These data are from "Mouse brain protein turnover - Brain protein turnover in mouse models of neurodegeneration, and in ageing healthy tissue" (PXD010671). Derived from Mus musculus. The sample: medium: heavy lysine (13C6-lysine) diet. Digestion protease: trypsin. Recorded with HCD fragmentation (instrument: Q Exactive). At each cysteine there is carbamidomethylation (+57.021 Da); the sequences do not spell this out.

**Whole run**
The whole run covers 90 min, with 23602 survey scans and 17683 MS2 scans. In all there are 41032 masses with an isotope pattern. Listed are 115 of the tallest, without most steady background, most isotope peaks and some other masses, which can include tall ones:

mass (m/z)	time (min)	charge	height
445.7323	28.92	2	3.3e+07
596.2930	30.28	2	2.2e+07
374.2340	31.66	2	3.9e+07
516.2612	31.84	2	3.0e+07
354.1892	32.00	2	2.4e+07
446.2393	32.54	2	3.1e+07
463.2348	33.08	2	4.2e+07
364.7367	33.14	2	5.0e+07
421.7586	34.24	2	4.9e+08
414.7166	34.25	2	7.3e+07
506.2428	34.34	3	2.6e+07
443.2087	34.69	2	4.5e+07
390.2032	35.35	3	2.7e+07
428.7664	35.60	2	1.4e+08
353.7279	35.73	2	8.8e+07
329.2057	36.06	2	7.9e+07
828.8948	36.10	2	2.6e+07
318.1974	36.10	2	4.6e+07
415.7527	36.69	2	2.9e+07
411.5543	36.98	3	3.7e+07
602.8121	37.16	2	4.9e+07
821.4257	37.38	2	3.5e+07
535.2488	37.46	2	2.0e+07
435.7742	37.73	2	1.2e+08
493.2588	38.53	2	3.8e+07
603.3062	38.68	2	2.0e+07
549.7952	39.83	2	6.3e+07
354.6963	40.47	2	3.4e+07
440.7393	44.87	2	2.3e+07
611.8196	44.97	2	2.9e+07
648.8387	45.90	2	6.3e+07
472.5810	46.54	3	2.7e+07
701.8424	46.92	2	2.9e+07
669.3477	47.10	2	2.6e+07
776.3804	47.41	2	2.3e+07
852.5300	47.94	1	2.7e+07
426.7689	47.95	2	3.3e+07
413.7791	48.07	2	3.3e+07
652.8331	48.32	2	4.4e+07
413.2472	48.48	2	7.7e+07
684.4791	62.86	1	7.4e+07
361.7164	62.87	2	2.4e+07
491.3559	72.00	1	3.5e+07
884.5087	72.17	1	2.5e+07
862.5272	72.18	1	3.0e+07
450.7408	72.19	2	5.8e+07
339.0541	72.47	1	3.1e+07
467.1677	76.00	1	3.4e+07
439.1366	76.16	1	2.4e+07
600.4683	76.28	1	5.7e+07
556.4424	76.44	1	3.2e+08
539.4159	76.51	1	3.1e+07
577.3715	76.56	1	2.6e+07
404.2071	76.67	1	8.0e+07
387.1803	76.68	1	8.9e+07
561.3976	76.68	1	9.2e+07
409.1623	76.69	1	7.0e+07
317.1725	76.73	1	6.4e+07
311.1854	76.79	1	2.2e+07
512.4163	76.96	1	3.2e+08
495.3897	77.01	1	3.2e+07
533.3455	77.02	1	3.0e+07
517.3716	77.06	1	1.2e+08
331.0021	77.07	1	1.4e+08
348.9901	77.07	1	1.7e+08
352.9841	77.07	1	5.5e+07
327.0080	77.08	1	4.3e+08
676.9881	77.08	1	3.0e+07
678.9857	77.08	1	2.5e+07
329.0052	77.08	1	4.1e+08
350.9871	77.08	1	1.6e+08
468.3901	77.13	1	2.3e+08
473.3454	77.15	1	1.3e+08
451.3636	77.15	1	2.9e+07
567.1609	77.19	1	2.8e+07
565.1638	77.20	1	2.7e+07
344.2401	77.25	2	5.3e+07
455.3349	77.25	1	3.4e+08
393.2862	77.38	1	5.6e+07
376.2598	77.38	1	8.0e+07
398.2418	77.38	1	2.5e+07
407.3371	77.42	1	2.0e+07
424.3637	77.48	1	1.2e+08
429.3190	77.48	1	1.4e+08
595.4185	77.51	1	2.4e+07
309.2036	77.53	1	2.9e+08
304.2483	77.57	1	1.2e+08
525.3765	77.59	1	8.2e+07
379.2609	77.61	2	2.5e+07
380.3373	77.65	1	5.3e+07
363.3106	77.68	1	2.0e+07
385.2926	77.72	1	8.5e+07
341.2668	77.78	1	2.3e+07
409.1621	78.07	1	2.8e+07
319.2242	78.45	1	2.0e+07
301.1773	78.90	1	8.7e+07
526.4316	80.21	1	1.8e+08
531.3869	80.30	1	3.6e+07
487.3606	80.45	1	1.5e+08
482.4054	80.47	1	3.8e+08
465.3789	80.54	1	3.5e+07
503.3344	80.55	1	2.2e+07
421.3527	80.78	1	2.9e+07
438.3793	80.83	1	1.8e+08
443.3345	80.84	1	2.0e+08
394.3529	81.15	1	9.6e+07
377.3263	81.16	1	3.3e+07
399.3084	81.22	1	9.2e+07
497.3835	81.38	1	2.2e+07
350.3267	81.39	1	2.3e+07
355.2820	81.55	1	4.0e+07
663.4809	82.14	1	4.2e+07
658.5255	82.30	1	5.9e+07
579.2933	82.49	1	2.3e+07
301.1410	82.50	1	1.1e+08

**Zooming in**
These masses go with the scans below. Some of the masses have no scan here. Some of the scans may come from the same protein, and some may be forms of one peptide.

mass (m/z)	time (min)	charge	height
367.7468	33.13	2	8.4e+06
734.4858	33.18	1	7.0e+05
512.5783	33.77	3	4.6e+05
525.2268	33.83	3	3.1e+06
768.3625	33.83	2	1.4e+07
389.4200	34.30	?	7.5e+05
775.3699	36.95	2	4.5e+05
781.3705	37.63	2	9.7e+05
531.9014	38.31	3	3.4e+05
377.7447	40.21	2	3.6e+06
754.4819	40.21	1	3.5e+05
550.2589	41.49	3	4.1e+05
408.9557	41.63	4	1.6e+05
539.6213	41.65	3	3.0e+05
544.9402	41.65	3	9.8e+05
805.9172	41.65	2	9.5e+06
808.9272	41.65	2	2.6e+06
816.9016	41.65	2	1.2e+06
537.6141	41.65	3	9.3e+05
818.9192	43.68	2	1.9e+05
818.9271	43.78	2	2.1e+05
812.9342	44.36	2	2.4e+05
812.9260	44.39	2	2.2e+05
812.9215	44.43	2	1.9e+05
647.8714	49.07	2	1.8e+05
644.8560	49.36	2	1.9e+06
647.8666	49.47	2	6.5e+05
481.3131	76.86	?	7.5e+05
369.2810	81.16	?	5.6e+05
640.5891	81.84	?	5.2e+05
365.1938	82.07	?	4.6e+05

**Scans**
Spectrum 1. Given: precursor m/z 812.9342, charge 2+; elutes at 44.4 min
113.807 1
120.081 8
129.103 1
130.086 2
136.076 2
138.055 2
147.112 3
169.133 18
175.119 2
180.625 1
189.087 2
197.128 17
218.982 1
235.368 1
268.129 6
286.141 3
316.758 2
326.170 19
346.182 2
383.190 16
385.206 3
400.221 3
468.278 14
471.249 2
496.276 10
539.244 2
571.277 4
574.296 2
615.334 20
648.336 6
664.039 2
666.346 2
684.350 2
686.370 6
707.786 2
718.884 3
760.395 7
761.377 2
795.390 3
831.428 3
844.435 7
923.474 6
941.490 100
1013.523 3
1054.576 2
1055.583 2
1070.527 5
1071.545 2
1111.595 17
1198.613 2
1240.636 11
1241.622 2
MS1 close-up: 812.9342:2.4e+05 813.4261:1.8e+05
Sequences that fit: no peptide assigned

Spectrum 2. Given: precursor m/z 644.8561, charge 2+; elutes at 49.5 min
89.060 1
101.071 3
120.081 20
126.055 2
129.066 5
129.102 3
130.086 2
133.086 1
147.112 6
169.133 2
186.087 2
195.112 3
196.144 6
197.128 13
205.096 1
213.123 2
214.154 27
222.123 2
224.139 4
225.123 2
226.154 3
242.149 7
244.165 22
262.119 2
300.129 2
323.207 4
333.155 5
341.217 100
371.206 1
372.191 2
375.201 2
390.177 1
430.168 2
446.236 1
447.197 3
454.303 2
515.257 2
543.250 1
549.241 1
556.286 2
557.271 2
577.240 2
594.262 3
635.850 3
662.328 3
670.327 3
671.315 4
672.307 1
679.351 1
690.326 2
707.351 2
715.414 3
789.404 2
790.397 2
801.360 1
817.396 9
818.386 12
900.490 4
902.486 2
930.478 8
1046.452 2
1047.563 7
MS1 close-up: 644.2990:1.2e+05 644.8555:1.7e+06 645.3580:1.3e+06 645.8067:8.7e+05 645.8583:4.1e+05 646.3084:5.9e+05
Sequences that fit:
- QIFGQNFIPPK 0.99
Protein: Plasma membrane calcium-transporting ATPase 2 (Atp2b2, Q9R0K7)
Ion assignments:
* 101.071 = a1
* 120.081 = immonium F
* 129.102 = y1-H2O
* 130.086 = y1-NH3
* 147.112 = y1
* 186.087 = int GQ
* 195.112 = int PP
* 205.096 = int FG
* 214.154 = a2
* 224.139 = b2-H2O
* 225.123 = b2-NH3
* 226.154 = y2-H2O
* 242.149 = b2
* 244.165 = y2
* 262.119 = int NF
* 300.129 = int GQN
* 323.207 = y3-H2O
* 333.155 = int FGQ
* 341.217 = y3
* 371.206 = b3-H2O
* 372.191 = b3-NH3
* 375.201 = int NFI
* 390.177 = int QNF
* 446.236 = b4
* 447.197 = int FGQN
* 454.303 = y4
* 556.286 = b5-H2O
* 557.271 = b5-NH3
* 635.850 = p-H2O²⁺
* 670.327 = b6-H2O
* 671.315 = b6-NH3
* 715.414 = y6
* 817.396 = b7-H2O
* 818.386 = b7-NH3
* 900.490 = y8
* 930.478 = b8-H2O
* 1047.563 = y9

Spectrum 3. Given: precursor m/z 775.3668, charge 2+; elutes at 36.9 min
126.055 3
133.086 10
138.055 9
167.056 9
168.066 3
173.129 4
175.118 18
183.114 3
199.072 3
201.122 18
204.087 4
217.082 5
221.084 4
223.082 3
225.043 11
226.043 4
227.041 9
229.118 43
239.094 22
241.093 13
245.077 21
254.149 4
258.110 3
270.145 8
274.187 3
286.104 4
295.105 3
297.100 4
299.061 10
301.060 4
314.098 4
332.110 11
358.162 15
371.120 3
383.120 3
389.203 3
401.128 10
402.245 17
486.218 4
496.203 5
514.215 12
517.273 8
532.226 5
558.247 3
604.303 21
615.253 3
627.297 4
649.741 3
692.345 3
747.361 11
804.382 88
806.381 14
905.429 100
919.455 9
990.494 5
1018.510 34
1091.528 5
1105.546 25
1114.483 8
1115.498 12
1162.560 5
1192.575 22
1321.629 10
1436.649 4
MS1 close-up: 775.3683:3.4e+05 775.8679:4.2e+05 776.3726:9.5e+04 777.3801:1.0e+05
Sequences that fit:
- IDESSLTGE[Methyl]SDQVR 0.90
Protein: Plasma membrane calcium-transporting ATPase 2 (Atp2b2, Q9R0K7)
Ion assignments:
* 175.118 = y1
* 199.072 = int ES-H2O
* 201.122 = a2
* 217.082 = int ES
* 229.118 = b2
* 245.077 = int DE
* 274.187 = y2
* 314.098 = int DES-H2O
* 332.110 = int DES
* 358.162 = b3
* 389.203 = int SSLT
* 402.245 = y3
* 514.215 = b5-H2O
* 517.273 = y4
* 532.226 = b5
* 604.303 = y5
* 627.297 = b6-H2O
* 747.361 = y6
* 804.382 = y7
* 905.429 = y8
* 1018.510 = y9
* 1105.546 = y10
* 1192.575 = y11
* 1321.629 = y12
* 1436.649 = y13

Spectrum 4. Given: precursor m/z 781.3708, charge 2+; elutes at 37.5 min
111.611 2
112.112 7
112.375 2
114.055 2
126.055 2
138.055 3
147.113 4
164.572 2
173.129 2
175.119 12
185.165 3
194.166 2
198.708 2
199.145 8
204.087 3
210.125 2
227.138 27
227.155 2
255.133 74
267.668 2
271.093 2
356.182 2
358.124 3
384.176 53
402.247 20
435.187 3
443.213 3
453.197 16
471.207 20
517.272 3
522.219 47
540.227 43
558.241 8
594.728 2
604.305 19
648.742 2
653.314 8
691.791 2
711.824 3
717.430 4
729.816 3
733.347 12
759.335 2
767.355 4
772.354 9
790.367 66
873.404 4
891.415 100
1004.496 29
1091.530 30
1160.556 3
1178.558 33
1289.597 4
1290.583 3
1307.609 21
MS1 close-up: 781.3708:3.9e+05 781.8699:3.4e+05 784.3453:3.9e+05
Against scan 3, this peptide measures about 12.01 Da heavier. Shared peaks include that scan's y1, y3, y4 and y5.
Sequences that fit:
- [Delta:H(2)C(2)]-IDESSLTGESDQVR 0.90
Protein: Plasma membrane calcium-transporting ATPase 2 (Atp2b2, Q9R0K7)
Ion assignments:
* 112.112 = a1
* 175.119 = y1
* 227.138 = a2
* 255.133 = b2
* 356.182 = a3
* 384.176 = b3
* 402.247 = y3
* 443.213 = a4
* 453.197 = b4-H2O
* 471.207 = b4
* 517.272 = y4
* 540.227 = b5-H2O
* 558.241 = b5
* 604.305 = y5
* 653.314 = b6-H2O
* 711.824 = y13²⁺
* 733.347 = y6
* 790.367 = y7
* 873.404 = y8-H2O
* 891.415 = y8
* 1004.496 = y9
* 1091.530 = y10
* 1160.556 = y11-H2O
* 1178.558 = y11
* 1289.597 = y12-H2O
* 1290.583 = y12-NH3
* 1307.609 = y12

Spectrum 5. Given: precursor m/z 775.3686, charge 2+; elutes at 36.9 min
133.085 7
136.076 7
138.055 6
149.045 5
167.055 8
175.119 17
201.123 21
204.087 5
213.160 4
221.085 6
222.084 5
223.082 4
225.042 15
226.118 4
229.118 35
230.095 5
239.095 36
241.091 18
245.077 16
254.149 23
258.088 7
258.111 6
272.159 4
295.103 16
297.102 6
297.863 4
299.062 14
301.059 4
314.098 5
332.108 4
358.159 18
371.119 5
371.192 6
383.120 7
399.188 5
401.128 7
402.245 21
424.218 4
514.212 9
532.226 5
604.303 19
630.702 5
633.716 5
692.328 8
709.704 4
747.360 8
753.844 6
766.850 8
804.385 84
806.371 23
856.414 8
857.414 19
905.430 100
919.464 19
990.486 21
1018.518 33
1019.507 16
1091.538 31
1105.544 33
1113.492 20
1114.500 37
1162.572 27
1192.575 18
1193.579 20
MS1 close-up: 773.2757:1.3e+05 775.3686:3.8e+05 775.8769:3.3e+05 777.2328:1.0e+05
Same precursor as scan 3 and at about the same time. Shared peaks include that scan's y3, y5, y6, y7, y8, y9, y10 and y11.
Sequences that fit:
- IDESSLTGE[Methyl]SDQVR 0.90
Protein: Plasma membrane calcium-transporting ATPase 2 (Atp2b2, Q9R0K7)
Ion assignments:
* 175.119 = y1
* 201.123 = a2
* 229.118 = b2
* 245.077 = int DE
* 254.149 = int LTG-H2O
* 272.159 = int LTG
* 314.098 = int DES-H2O
* 332.108 = int DES
* 358.159 = b3
* 402.245 = y3
* 514.212 = b5-H2O
* 532.226 = b5
* 604.303 = y5
* 747.360 = y6
* 766.850 = p-NH3²⁺
* 804.385 = y7
* 905.430 = y8
* 1018.518 = y9
* 1105.544 = y10
* 1192.575 = y11
* 1193.579 = y11 M+1

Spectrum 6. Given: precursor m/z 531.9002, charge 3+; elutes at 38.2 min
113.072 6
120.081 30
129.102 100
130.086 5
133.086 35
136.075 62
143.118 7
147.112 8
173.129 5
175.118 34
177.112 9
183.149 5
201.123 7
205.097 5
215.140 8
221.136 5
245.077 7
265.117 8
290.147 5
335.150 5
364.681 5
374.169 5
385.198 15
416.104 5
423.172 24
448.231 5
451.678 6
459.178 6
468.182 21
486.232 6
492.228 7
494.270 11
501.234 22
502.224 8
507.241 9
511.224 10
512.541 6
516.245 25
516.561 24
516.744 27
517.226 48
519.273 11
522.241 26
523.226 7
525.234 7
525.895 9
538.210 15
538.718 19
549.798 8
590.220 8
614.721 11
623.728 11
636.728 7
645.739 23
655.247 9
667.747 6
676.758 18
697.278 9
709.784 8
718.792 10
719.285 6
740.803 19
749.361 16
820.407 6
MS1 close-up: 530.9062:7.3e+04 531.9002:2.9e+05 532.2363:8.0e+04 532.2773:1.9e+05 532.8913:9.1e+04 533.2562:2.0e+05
Sequences that fit:
- IKETYGDTEAICR plus a calcium ion in place of two protons (+37.947 Da), site not determined 0.90
Protein: Plasma membrane calcium-transporting ATPase 2 (Atp2b2, Q9R0K7)
Ion assignments:
* 136.075 = immonium Y
* 175.118 = y1
* 177.112 = b3-H2O²⁺
* 335.150 = y2
* 423.172 = b7²⁺
* 448.231 = y3
* 451.678 = y7²⁺
* 519.273 = y4
* 525.895 = p-H2O³⁺
* 538.210 = b9²⁺
* 667.747 = y11-H2O²⁺
* 676.758 = y11²⁺
* 740.803 = y12²⁺
* 749.361 = y6

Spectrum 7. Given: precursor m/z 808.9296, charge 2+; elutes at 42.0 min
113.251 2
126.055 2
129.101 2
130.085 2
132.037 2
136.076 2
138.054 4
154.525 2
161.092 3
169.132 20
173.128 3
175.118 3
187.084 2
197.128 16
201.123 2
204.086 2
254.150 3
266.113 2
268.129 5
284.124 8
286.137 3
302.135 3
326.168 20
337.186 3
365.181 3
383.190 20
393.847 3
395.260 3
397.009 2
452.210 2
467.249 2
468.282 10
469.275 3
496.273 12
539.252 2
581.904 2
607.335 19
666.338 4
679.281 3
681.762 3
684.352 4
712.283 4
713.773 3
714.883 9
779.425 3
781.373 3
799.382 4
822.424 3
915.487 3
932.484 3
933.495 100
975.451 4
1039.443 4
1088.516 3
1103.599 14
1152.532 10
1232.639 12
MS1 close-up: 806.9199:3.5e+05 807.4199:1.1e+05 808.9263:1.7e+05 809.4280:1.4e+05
Sequences that fit:
- TSPVEGLPGTAPDLEK[Label:13C(6)] 0.99
Protein: Plasma membrane calcium-transporting ATPase 2 (Atp2b2, Q9R0K7)
Ion assignments:
* 161.092 = a2
* 169.132 = int PV-CO
* 197.128 = int PV
* 268.129 = b3-H2O
* 284.124 = int APD
* 286.137 = b3
* 326.168 = int PVE
* 383.190 = int PVEG
* 395.260 = y3
* 467.249 = y9²⁺
* 496.273 = int PVEGL
* 607.335 = y5
* 666.338 = b7-H2O
* 684.352 = b7
* 714.883 = y14²⁺
* 779.425 = y7
* 915.487 = y9-H2O
* 933.495 = y9
* 1103.599 = y11
* 1232.639 = y12

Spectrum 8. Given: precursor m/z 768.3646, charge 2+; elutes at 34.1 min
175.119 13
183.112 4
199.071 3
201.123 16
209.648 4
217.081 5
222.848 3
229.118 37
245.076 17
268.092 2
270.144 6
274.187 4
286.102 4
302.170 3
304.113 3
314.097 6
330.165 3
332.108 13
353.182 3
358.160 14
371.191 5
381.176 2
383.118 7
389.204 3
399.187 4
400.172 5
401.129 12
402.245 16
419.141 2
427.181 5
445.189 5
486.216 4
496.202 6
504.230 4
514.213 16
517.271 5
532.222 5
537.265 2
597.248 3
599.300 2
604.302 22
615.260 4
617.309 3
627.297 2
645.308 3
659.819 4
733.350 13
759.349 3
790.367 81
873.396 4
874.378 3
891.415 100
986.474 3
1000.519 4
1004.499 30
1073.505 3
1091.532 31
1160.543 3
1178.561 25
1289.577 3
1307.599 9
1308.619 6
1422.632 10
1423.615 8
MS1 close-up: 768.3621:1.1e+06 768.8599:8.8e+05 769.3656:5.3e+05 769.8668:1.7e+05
Against scan 3, this peptide measures about 14.00 Da lighter. The peaks in common include scan 3's b2, b3, b5, y1, y2, y3, y4 and y5. Moved by the same mass: that scan's y6 to 733.350, y7 to 790.367, y8 to 891.415, y9 to 1004.499, y10 to 1091.532.
Sequences that fit:
- IDESSLTGESDQVR 0.99
Protein: Plasma membrane calcium-transporting ATPase 2 (Atp2b2, Q9R0K7)
Ion assignments:
* 175.119 = y1
* 199.071 = int ES-H2O
* 201.123 = a2
* 217.081 = int ES
* 229.118 = b2
* 245.076 = int DE
* 274.187 = y2
* 286.102 = int ESS-H2O
* 302.170 = int SLT
* 304.113 = int ESS
* 314.097 = int DES-H2O
* 330.165 = a3
* 332.108 = int DES
* 358.160 = b3
* 389.204 = int SSLT
* 402.245 = y3
* 419.141 = int DESS
* 427.181 = b4-H2O
* 445.189 = b4
* 504.230 = a5
* 514.213 = b5-H2O
* 517.271 = y4
* 532.222 = b5
* 537.265 = y10-H2O²⁺
* 604.302 = y5
* 617.309 = a6
* 627.297 = b6-H2O
* 645.308 = b6
* 733.350 = y6
* 759.349 = p-H2O²⁺
* 790.367 = y7
* 873.396 = y8-H2O
* 891.415 = y8
* 1004.499 = y9
* 1091.532 = y10
* 1160.543 = y11-H2O
* 1178.561 = y11
* 1307.599 = y12
* 1422.632 = y13

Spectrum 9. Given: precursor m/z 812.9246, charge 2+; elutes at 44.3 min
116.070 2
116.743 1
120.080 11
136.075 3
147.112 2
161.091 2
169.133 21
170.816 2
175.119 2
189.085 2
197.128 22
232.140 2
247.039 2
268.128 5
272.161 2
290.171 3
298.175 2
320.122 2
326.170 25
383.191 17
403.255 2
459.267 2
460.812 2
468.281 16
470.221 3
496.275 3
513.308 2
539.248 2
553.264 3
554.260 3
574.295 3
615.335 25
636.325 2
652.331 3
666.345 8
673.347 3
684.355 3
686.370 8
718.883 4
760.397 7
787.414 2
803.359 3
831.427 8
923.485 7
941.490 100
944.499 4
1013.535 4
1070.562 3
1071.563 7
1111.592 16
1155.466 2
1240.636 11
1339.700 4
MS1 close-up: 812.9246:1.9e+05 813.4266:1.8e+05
Against scan 7, this peptide measures about 7.99 Da heavier. The peaks in common include that scan's b7. Shifted by that mass: scan 7's y3 to 403.255, y5 to 615.335, y7 to 787.414, y9 to 941.490, y11 to 1111.592.
Sequences that fit:
- TSPVEGLPGTAPDLE[Methyl]K 0.90
Protein: Plasma membrane calcium-transporting ATPase 2 (Atp2b2, Q9R0K7)
Ion assignments:
* 147.112 = y1
* 161.091 = a2
* 169.133 = int PV-CO
* 189.085 = b2
* 197.128 = int PV
* 268.128 = b3-H2O
* 272.161 = y2-H2O
* 290.171 = y2
* 326.170 = int PVE
* 383.191 = int PVEG
* 403.255 = y3
* 496.275 = int PVEGL
* 553.264 = b6-H2O
* 615.335 = y5
* 666.345 = b7-H2O
* 684.355 = b7
* 686.370 = y6
* 718.883 = y14²⁺
* 787.414 = y7
* 923.485 = y9-H2O
* 941.490 = y9
* 1111.592 = y11
* 1240.636 = y12
* 1339.700 = y13

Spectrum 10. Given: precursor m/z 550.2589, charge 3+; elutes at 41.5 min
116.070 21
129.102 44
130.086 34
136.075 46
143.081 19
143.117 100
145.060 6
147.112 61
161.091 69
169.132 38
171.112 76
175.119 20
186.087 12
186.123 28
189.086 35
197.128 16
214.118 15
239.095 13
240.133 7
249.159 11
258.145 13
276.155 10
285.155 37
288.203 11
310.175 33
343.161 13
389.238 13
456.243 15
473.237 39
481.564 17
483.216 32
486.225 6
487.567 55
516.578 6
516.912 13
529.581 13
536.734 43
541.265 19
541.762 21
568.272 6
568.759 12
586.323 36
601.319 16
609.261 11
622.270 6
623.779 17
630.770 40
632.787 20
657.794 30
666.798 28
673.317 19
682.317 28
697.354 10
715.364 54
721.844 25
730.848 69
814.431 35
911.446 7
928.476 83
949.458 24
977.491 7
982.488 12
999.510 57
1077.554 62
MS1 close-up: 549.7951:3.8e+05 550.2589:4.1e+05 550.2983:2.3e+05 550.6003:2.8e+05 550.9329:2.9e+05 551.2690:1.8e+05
Relative to scan 9, this peptide measures about 23.92 Da heavier. Recurring here: that scan's b2 and y1. Moved by the same mass, divided by the ion's charge: that scan's y14²⁺ to 730.848.
Sequences that fit:
- TSPVEGLPGTAPDLEK + a calcium ion in place of two protons (+37.947 Da) (site open) 0.90
Protein: Plasma membrane calcium-transporting ATPase 2 (Atp2b2, Q9R0K7)
Ion assignments:
* 129.102 = y1-H2O
* 130.086 = y1-NH3
* 147.112 = y1
* 161.091 = a2
* 189.086 = b2
* 258.145 = a3
* 276.155 = y2
* 389.238 = y3
* 483.216 = y9²⁺
* 487.567 = y14³⁺
* 516.578 = y15³⁺
* 568.272 = y11²⁺
* 623.779 = y12-H2O²⁺
* 632.787 = y12²⁺
* 673.317 = y13-H2O²⁺
* 682.317 = y13²⁺
* 721.844 = y14-H2O²⁺
* 730.848 = y14²⁺

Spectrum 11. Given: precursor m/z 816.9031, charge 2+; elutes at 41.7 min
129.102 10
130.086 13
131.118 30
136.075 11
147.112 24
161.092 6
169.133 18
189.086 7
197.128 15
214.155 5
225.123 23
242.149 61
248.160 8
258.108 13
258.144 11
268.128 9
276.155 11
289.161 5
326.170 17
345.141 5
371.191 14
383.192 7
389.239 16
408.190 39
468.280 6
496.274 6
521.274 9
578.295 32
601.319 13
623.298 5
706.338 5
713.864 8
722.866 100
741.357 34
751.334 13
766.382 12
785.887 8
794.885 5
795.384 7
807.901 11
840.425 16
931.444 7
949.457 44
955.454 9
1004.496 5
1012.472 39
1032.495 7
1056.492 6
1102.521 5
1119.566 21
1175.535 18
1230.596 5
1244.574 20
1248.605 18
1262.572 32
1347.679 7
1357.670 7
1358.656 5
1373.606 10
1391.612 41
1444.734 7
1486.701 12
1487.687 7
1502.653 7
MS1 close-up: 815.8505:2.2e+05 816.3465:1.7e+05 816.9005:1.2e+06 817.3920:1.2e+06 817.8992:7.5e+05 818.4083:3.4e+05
Compared with scan 9, the neutral mass is about 7.96 Da heavier. The peaks in common include scan 9's b2 and y1. Shifted by that mass: that scan's y5 to 623.298, y7 to 795.384, y9 to 949.457, y11 to 1119.566, y12 to 1248.605.
Sequences that fit:
- TSPVEGLPGTAPDLEK, carrying a sodium ion in place of a proton (+21.982 Da) at an undetermined site 0.90
Protein: Plasma membrane calcium-transporting ATPase 2 (Atp2b2, Q9R0K7)
Ion assignments:
* 129.102 = y1-H2O
* 130.086 = y1-NH3
* 147.112 = y1
* 161.092 = a2
* 189.086 = b2
* 258.144 = a3
* 268.128 = b3-H2O
* 276.155 = y2
* 326.170 = int PVE
* 383.192 = int PVEG
* 389.239 = y3
* 496.274 = int PVEGL
* 623.298 = y5
* 713.864 = y14-H2O²⁺
* 722.866 = y14²⁺
* 766.382 = y15²⁺
* 795.384 = y7
* 807.901 = p-H2O²⁺
* 931.444 = y9-H2O
* 949.457 = y9
* 1119.566 = y11
* 1230.596 = y12-H2O
* 1244.574 = b13
* 1248.605 = y12
* 1347.679 = y13
* 1357.670 = b14
* 1444.734 = y14
* 1486.701 = b15

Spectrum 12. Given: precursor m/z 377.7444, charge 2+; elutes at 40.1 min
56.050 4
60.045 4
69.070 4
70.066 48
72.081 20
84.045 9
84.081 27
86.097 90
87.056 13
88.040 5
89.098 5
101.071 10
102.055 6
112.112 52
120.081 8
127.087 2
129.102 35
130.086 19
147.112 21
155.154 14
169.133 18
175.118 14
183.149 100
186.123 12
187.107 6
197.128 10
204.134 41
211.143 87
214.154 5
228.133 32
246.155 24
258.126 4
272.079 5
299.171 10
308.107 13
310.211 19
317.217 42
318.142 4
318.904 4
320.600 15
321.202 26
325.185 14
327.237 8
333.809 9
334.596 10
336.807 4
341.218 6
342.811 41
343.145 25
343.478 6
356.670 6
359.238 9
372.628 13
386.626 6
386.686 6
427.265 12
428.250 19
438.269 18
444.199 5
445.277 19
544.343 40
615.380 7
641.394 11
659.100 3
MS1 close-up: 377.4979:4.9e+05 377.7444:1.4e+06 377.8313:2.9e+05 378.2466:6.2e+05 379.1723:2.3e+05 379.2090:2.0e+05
Sequences that fit:
- [Delta:H(2)C(2)]-LAVQIGK 0.90
Protein: Plasma membrane calcium-transporting ATPase 2 (Atp2b2, Q9R0K7) (or a close relative)
Ion assignments:
* 72.081 = immonium V
* 84.045 = immonium Q-NH3
* 84.081 = immonium K-NH3
* 86.097 = immonium L/I
* 101.071 = immonium Q
* 112.112 = a1
* 129.102 = y1-H2O
* 130.086 = y1-NH3
* 147.112 = y1
* 183.149 = a2
* 186.123 = y2-H2O
* 187.107 = y2-NH3
* 204.134 = y2
* 211.143 = b2
* 228.133 = int VQ
* 299.171 = int AVQ
* 310.211 = b3
* 317.217 = y3
* 341.218 = int VQI
* 427.265 = y4-H2O
* 428.250 = y4-NH3
* 438.269 = b4
* 445.277 = y4
* 544.343 = y5
* 615.380 = y6

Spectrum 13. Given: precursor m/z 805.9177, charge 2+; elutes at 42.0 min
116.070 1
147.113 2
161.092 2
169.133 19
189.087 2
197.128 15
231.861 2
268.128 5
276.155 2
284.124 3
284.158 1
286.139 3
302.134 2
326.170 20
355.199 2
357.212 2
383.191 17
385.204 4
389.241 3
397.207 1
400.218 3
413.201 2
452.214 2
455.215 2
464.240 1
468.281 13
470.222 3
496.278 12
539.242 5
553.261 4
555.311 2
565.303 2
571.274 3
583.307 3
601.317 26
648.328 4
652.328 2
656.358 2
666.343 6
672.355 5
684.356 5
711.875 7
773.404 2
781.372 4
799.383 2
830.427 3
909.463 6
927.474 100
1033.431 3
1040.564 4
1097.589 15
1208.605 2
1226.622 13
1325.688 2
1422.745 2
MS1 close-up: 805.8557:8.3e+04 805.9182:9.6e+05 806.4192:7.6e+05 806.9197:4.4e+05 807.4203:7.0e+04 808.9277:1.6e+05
Compared with scan 7, this peptide measures about 6.02 Da lighter. Shared peaks include that scan's b3 and b7. Shifted by that mass, divided by the ion's charge: scan 7's y3 to 389.241, y5 to 601.317, y7 to 773.404, y9 to 927.474, y9²⁺ to 464.240.
Sequences that fit:
- TSPVEGLPGTAPDLEK 0.99
Protein: Plasma membrane calcium-transporting ATPase 2 (Atp2b2, Q9R0K7)
Ion assignments:
* 147.113 = y1
* 161.092 = a2
* 169.133 = int PV-CO
* 189.087 = b2
* 197.128 = int PV
* 268.128 = b3-H2O
* 276.155 = y2
* 284.124 = int APD
* 284.158 = int SPV
* 286.139 = b3
* 326.170 = int PVE
* 357.212 = a4
* 383.191 = int PVEG
* 385.204 = b4
* 389.241 = y3
* 397.207 = int EGLP
* 413.201 = int SPVE
* 455.215 = int PDLE
* 464.240 = y9²⁺
* 496.278 = int PVEGL
* 539.242 = int PGTAPD
* 553.261 = b6-H2O
* 571.274 = b6
* 583.307 = y5-H2O
* 601.317 = y5
* 656.358 = a7
* 666.343 = b7-H2O
* 672.355 = y6
* 684.356 = b7
* 711.875 = y14²⁺
* 773.404 = y7
* 830.427 = y8
* 909.463 = y9-H2O
* 927.474 = y9
* 1040.564 = y10
* 1097.589 = y11
* 1208.605 = y12-H2O
* 1226.622 = y12
* 1325.688 = y13
* 1422.745 = y14

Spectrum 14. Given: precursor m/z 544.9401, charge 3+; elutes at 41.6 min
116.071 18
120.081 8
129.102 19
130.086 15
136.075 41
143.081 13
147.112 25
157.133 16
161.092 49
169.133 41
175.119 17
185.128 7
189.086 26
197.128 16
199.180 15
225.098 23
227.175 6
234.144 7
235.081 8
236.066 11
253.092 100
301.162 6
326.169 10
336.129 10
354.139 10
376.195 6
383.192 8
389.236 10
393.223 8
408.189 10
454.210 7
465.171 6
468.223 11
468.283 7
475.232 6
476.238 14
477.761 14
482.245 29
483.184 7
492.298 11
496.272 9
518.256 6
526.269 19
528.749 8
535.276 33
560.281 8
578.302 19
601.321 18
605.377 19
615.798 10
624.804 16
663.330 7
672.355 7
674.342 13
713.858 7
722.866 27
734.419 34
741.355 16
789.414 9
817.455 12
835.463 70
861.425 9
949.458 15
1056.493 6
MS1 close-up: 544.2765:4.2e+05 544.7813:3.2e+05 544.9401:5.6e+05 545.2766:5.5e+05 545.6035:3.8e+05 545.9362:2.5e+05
Sequences that fit: unassigned

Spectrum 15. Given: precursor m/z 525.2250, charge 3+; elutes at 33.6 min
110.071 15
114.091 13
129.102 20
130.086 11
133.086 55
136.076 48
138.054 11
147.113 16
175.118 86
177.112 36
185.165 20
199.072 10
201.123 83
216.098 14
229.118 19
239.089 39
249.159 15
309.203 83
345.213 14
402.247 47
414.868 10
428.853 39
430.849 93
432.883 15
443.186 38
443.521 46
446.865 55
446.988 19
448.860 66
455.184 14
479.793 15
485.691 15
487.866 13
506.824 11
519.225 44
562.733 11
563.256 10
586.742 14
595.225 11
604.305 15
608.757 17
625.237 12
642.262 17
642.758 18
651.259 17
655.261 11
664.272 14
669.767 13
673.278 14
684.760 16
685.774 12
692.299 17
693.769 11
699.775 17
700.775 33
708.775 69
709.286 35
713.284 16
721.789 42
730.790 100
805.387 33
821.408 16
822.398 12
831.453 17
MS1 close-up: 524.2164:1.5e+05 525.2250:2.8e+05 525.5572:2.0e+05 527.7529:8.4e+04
Sequences that fit:
- IDESSLTGESDQVR, carrying a calcium ion in place of two protons (+37.947 Da) at an undetermined site 0.40
Protein: Plasma membrane calcium-transporting ATPase 2 (Atp2b2, Q9R0K7), if the peptide is right
Ion assignments:
* 175.118 = y1
* 201.123 = a2
* 229.118 = b2
* 402.247 = y3
* 519.225 = p-H2O³⁺
* 604.305 = y5
* 608.757 = y11²⁺
* 664.272 = y12-H2O²⁺
* 673.278 = y12²⁺
* 721.789 = y13-H2O²⁺
* 730.790 = y13²⁺

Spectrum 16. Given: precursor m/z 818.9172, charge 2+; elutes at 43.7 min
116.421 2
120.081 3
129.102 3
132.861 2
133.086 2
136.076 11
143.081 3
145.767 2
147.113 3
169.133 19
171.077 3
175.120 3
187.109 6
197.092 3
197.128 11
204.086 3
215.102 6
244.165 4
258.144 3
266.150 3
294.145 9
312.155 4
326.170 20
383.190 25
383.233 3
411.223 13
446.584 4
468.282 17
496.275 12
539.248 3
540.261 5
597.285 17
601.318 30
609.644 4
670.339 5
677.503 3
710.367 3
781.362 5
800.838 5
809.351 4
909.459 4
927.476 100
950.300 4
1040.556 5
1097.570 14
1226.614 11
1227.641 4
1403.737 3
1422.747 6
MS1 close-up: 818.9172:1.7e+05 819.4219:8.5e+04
Compared with scan 13, this peptide measures about 26.00 Da heavier. Shared peaks include scan 13's y1, y5, y9, y10, y11, y12 and y14. Shifted by that mass: scan 13's b6 to 597.285, b7 to 710.367.
Sequences that fit:
- [Delta:H(2)C(2)]-TSPVEGLPGTAPDLEK 0.90
Protein: Plasma membrane calcium-transporting ATPase 2 (Atp2b2, Q9R0K7)
Ion assignments:
* 129.102 = y1-H2O
* 147.113 = y1
* 169.133 = int PV-CO
* 187.109 = a2
* 197.092 = b2-H2O
* 197.128 = int PV
* 215.102 = b2
* 258.144 = y2-H2O
* 294.145 = b3-H2O
* 312.155 = b3
* 326.170 = int PVE
* 383.190 = int PVEG
* 411.223 = b4
* 496.275 = int PVEGL
* 539.248 = int PGTAPD
* 540.261 = b5
* 597.285 = b6
* 601.318 = y5
* 710.367 = b7
* 909.459 = y9-H2O
* 927.476 = y9
* 1040.556 = y10
* 1097.570 = y11
* 1226.614 = y12
* 1422.747 = y14

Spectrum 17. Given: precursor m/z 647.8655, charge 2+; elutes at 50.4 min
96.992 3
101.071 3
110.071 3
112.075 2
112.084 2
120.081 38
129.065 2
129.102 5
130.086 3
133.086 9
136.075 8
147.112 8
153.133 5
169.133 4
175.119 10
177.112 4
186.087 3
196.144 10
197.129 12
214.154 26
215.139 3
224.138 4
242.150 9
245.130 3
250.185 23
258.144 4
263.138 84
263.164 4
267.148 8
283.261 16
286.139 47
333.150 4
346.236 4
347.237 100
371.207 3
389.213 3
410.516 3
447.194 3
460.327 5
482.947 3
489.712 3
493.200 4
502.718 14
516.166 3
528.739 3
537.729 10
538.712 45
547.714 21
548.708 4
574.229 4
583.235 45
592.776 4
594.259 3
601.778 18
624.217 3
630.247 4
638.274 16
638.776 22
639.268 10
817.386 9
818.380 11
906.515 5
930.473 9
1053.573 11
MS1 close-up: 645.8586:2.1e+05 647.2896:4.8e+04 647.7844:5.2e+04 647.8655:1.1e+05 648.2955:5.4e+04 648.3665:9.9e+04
Relative to scan 2, the neutral mass is about 6.02 Da heavier. Recurring here: scan 2's b2. Shifted by that mass: scan 2's y1 to 153.133, y2 to 250.185, y3 to 347.237, y4 to 460.327, y8 to 906.515.
Sequences that fit:
- QIFGQNFIPPK[Label:13C(6)] 0.99
Protein: Plasma membrane calcium-transporting ATPase 2 (Atp2b2, Q9R0K7)
Ion assignments:
* 101.071 = a1
* 120.081 = immonium F
* 153.133 = y1
* 214.154 = a2
* 224.138 = b2-H2O
* 242.150 = b2
* 250.185 = y2
* 347.237 = y3
* 371.207 = b3-H2O
* 389.213 = b3
* 460.327 = y4
* 817.386 = b7-H2O
* 818.380 = b7-NH3
* 906.515 = y8
* 930.473 = b8-H2O
* 1053.573 = y9

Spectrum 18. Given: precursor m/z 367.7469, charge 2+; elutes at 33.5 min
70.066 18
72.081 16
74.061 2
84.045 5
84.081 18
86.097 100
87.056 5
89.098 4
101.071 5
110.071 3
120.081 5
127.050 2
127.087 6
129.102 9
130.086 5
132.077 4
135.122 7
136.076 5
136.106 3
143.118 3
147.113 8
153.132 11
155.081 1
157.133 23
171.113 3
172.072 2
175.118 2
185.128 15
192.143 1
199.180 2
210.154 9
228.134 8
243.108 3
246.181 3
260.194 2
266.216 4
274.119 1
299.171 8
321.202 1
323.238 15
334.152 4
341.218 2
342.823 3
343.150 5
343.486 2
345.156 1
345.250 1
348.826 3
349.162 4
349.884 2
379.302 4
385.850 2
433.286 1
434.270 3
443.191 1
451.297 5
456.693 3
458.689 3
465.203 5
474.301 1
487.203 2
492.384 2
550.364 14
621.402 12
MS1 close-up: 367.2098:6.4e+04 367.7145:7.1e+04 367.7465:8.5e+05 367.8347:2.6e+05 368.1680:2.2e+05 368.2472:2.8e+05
Sequences that fit:
- LAVQIGK[Label:13C(6)] 0.99
Protein: Plasma membrane calcium-transporting ATPase 2 (Atp2b2, Q9R0K7) (or a close relative)
Ion assignments:
* 72.081 = immonium V
* 84.045 = immonium Q-NH3
* 86.097 = immonium L/I
* 101.071 = immonium Q
* 135.122 = y1-H2O
* 136.106 = y1-NH3
* 143.118 = int AV-CO
* 153.132 = y1
* 157.133 = a2
* 171.113 = int AV
* 185.128 = b2
* 192.143 = y2-H2O
* 210.154 = y2
* 228.134 = int VQ
* 299.171 = int AVQ
* 323.238 = y3
* 341.218 = int VQI
* 433.286 = y4-H2O
* 434.270 = y4-NH3
* 451.297 = y4
* 550.364 = y5
* 621.402 = y6

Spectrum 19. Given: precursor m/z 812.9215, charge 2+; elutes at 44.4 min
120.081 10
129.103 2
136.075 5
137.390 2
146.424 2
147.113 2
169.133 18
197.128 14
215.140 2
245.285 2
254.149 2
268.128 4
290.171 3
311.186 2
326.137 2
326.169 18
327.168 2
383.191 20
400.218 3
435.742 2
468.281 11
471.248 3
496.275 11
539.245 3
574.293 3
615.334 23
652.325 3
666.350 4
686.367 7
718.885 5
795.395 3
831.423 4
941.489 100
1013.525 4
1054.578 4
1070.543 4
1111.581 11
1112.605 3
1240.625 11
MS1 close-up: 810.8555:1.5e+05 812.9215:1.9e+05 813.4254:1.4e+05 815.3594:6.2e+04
Same precursor as scan 9 and at about the same time. The peaks in common include scan 9's y1, y2, y5, y6, y9, y11, y12 and y14²⁺.
Sequences that fit:
- TSPVEGLPGTAPDLE[Methyl]K 0.90
Protein: Plasma membrane calcium-transporting ATPase 2 (Atp2b2, Q9R0K7)
Ion assignments:
* 129.103 = y1-H2O
* 147.113 = y1
* 169.133 = int PV-CO
* 197.128 = int PV
* 268.128 = b3-H2O
* 290.171 = y2
* 326.169 = int PVE
* 327.168 = int PGTA
* 383.191 = int PVEG
* 471.248 = y9²⁺
* 496.275 = int PVEGL
* 539.245 = int PGTAPD
* 615.334 = y5
* 666.350 = b7-H2O
* 686.367 = y6
* 718.885 = y14²⁺
* 941.489 = y9
* 1054.578 = y10
* 1111.581 = y11
* 1240.625 = y12

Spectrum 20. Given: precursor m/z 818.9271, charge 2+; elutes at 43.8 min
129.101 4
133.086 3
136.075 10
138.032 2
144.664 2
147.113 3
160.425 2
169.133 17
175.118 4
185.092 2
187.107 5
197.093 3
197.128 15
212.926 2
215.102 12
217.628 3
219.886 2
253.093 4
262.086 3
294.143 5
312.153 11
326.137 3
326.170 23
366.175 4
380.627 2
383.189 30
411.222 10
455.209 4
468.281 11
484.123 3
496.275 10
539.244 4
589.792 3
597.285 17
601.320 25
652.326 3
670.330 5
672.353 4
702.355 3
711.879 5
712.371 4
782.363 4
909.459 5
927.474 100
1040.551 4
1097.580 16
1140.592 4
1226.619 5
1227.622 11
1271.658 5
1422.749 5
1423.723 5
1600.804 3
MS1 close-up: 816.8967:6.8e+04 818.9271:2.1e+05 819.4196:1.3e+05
Same precursor as scan 16 and at about the same time. Recurring here: that scan's b6, y1, y5, y9, y10, y11, y12 and y14.
Sequences that fit:
- [Delta:H(2)C(2)]-TSPVEGLPGTAPDLEK 0.90
Protein: Plasma membrane calcium-transporting ATPase 2 (Atp2b2, Q9R0K7)
Ion assignments:
* 129.101 = y1-H2O
* 147.113 = y1
* 169.133 = int PV-CO
* 185.092 = int SP
* 187.107 = a2
* 197.093 = b2-H2O
* 197.128 = int PV
* 215.102 = b2
* 294.143 = b3-H2O
* 312.153 = b3
* 326.170 = int PVE
* 383.189 = int PVEG
* 411.222 = b4
* 455.209 = int PDLE
* 496.275 = int PVEGL
* 539.244 = int PGTAPD
* 597.285 = b6
* 601.320 = y5
* 672.353 = y6
* 711.879 = y14²⁺
* 909.459 = y9-H2O
* 927.474 = y9
* 1040.551 = y10
* 1097.580 = y11
* 1226.619 = y12
* 1422.749 = y14

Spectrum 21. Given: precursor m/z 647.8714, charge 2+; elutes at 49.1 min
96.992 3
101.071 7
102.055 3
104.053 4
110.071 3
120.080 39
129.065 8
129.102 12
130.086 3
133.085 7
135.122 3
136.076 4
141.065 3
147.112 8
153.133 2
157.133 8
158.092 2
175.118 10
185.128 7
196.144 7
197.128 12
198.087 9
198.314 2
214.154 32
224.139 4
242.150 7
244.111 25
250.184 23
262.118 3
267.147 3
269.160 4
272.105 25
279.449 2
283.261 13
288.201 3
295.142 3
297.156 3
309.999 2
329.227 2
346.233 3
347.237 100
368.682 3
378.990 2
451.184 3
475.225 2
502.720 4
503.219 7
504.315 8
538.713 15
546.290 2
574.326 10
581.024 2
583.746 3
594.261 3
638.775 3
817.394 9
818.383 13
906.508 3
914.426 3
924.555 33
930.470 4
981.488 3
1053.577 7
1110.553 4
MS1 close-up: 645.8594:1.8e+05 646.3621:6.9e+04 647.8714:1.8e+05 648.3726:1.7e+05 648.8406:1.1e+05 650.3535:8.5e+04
Same precursor as scan 17. The peaks in common include that scan's b2, y1, y2, y3, y8 and y9.
Sequences that fit:
- QIFGQNFIPPK[Label:13C(6)] 0.99
Protein: Plasma membrane calcium-transporting ATPase 2 (Atp2b2, Q9R0K7)
Ion assignments:
* 101.071 = a1
* 120.080 = immonium F
* 135.122 = y1-H2O
* 153.133 = y1
* 214.154 = a2
* 224.139 = b2-H2O
* 242.150 = b2
* 250.184 = y2
* 262.118 = int NF
* 329.227 = y3-H2O
* 347.237 = y3
* 817.394 = b7-H2O
* 818.383 = b7-NH3
* 906.508 = y8
* 930.470 = b8-H2O
* 1053.577 = y9

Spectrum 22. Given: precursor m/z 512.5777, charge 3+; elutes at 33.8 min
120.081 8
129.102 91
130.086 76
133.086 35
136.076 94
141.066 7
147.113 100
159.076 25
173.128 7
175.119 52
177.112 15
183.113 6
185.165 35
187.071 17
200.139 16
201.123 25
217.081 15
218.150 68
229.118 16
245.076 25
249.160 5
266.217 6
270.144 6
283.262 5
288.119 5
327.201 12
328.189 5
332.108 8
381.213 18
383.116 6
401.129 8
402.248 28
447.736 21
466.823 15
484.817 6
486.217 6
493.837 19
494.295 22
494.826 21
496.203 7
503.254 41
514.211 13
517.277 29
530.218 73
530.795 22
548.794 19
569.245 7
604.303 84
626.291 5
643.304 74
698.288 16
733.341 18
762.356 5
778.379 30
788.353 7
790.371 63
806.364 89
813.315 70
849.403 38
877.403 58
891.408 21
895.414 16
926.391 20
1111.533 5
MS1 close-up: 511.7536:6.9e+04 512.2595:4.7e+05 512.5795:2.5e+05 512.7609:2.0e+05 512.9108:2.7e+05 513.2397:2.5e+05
Same neutral mass as scan 8, in a different charge state and at about the same time. Recurring here: scan 8's b2, y1, y3, y4, y5, y6, y7 and y8.
Sequences that fit:
- IDESSLTGESDQVR 0.99
Protein: Plasma membrane calcium-transporting ATPase 2 (Atp2b2, Q9R0K7)
Ion assignments:
* 175.119 = y1
* 201.123 = a2
* 229.118 = b2
* 402.248 = y3
* 514.211 = b5-H2O
* 517.277 = y4
* 604.303 = y5
* 733.341 = y6
* 790.371 = y7
* 891.408 = y8

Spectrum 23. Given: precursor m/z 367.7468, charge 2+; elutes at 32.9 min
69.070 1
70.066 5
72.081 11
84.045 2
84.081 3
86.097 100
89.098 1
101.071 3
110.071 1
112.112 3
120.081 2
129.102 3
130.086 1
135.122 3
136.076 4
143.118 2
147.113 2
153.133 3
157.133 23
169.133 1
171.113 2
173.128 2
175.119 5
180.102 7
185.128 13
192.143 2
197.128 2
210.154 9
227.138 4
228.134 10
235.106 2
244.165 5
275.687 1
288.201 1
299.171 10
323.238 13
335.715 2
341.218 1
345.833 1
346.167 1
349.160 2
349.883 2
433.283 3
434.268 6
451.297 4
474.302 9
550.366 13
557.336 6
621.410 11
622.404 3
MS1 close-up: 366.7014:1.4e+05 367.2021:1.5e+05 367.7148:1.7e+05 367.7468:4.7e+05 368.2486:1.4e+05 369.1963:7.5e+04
The same precursor as scan 18. Shared peaks include scan 18's b2, y1, y2, y3, y4 and y5.
Sequences that fit:
- LAVQIGK[Label:13C(6)] 0.99
Protein: Plasma membrane calcium-transporting ATPase 2 (Atp2b2, Q9R0K7) (or a close relative)
Ion assignments:
* 72.081 = immonium V
* 84.045 = immonium Q-NH3
* 86.097 = immonium L/I
* 101.071 = immonium Q
* 135.122 = y1-H2O
* 143.118 = int AV-CO
* 153.133 = y1
* 157.133 = a2
* 171.113 = int AV
* 185.128 = b2
* 192.143 = y2-H2O
* 210.154 = y2
* 228.134 = int VQ
* 275.687 = y5²⁺
* 299.171 = int AVQ
* 323.238 = y3
* 341.218 = int VQI
* 433.283 = y4-H2O
* 434.268 = y4-NH3
* 451.297 = y4
* 550.366 = y5

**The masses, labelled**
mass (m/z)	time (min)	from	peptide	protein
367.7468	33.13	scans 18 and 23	LAVQIGK[Label:13C(6)]	Atp2b2 (or a close relative)
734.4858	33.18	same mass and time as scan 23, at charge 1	LAVQIGK[Label:13C(6)]	Atp2b2 (or a close relative)
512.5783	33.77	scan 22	IDESSLTGESDQVR	Atp2b2
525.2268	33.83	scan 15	IDESSLTGESDQVR, carrying a calcium ion in place of two protons (+37.947 Da) at an undetermined site (only a guess)	Atp2b2, if the peptide is right
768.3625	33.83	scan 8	IDESSLTGESDQVR	Atp2b2
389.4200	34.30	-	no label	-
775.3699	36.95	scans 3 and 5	IDESSLTGE[Methyl]SDQVR	Atp2b2
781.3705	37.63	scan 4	[Delta:H(2)C(2)]-IDESSLTGESDQVR	Atp2b2
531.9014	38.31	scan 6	IKETYGDTEAICR, carrying a calcium ion in place of two protons (+37.947 Da) at an undetermined site	Atp2b2
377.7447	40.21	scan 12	[Delta:H(2)C(2)]-LAVQIGK	Atp2b2 (or a close relative)
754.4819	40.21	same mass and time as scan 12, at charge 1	[Delta:H(2)C(2)]-LAVQIGK	Atp2b2 (or a close relative)
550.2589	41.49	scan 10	TSPVEGLPGTAPDLEK with a calcium ion in place of two protons (+37.947 Da) (unlocalised)	Atp2b2
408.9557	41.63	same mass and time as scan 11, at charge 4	TSPVEGLPGTAPDLEK, carrying a sodium ion in place of a proton (+21.982 Da) at an undetermined site	Atp2b2
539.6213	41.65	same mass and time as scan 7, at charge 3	TSPVEGLPGTAPDLEK[Label:13C(6)]	Atp2b2
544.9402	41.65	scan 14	no label	-
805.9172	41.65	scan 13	TSPVEGLPGTAPDLEK	Atp2b2
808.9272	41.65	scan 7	TSPVEGLPGTAPDLEK[Label:13C(6)]	Atp2b2
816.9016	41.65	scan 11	TSPVEGLPGTAPDLEK with a sodium ion in place of a proton (+21.982 Da) (unlocalised)	Atp2b2
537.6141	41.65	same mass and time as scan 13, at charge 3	TSPVEGLPGTAPDLEK	Atp2b2
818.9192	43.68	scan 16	[Delta:H(2)C(2)]-TSPVEGLPGTAPDLEK	Atp2b2
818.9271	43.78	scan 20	[Delta:H(2)C(2)]-TSPVEGLPGTAPDLEK	Atp2b2
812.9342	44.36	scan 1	no label	-
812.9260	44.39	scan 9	TSPVEGLPGTAPDLE[Methyl]K	Atp2b2
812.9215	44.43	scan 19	TSPVEGLPGTAPDLE[Methyl]K	Atp2b2
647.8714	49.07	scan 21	QIFGQNFIPPK[Label:13C(6)]	Atp2b2
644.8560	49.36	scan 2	QIFGQNFIPPK	Atp2b2
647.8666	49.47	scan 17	QIFGQNFIPPK[Label:13C(6)]	Atp2b2
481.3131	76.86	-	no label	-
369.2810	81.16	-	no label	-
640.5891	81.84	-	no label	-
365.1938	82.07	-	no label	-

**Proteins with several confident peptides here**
- Scans 2, 3, 4, 5, 6, 7, 8, 9, 10, 11, 12, 13, 16, 17, 18, 19, 20, 21, 22 and 23: 5 peptides of Plasma membrane calcium-transporting ATPase 2 (Atp2b2, Q9R0K7). These scans cover residues 46-58, 62-77, 80-90, 236-249 and 348-354 of its 1198 residues. 1 of the peptides could also come from a close relative. Scan 15 may belong here too.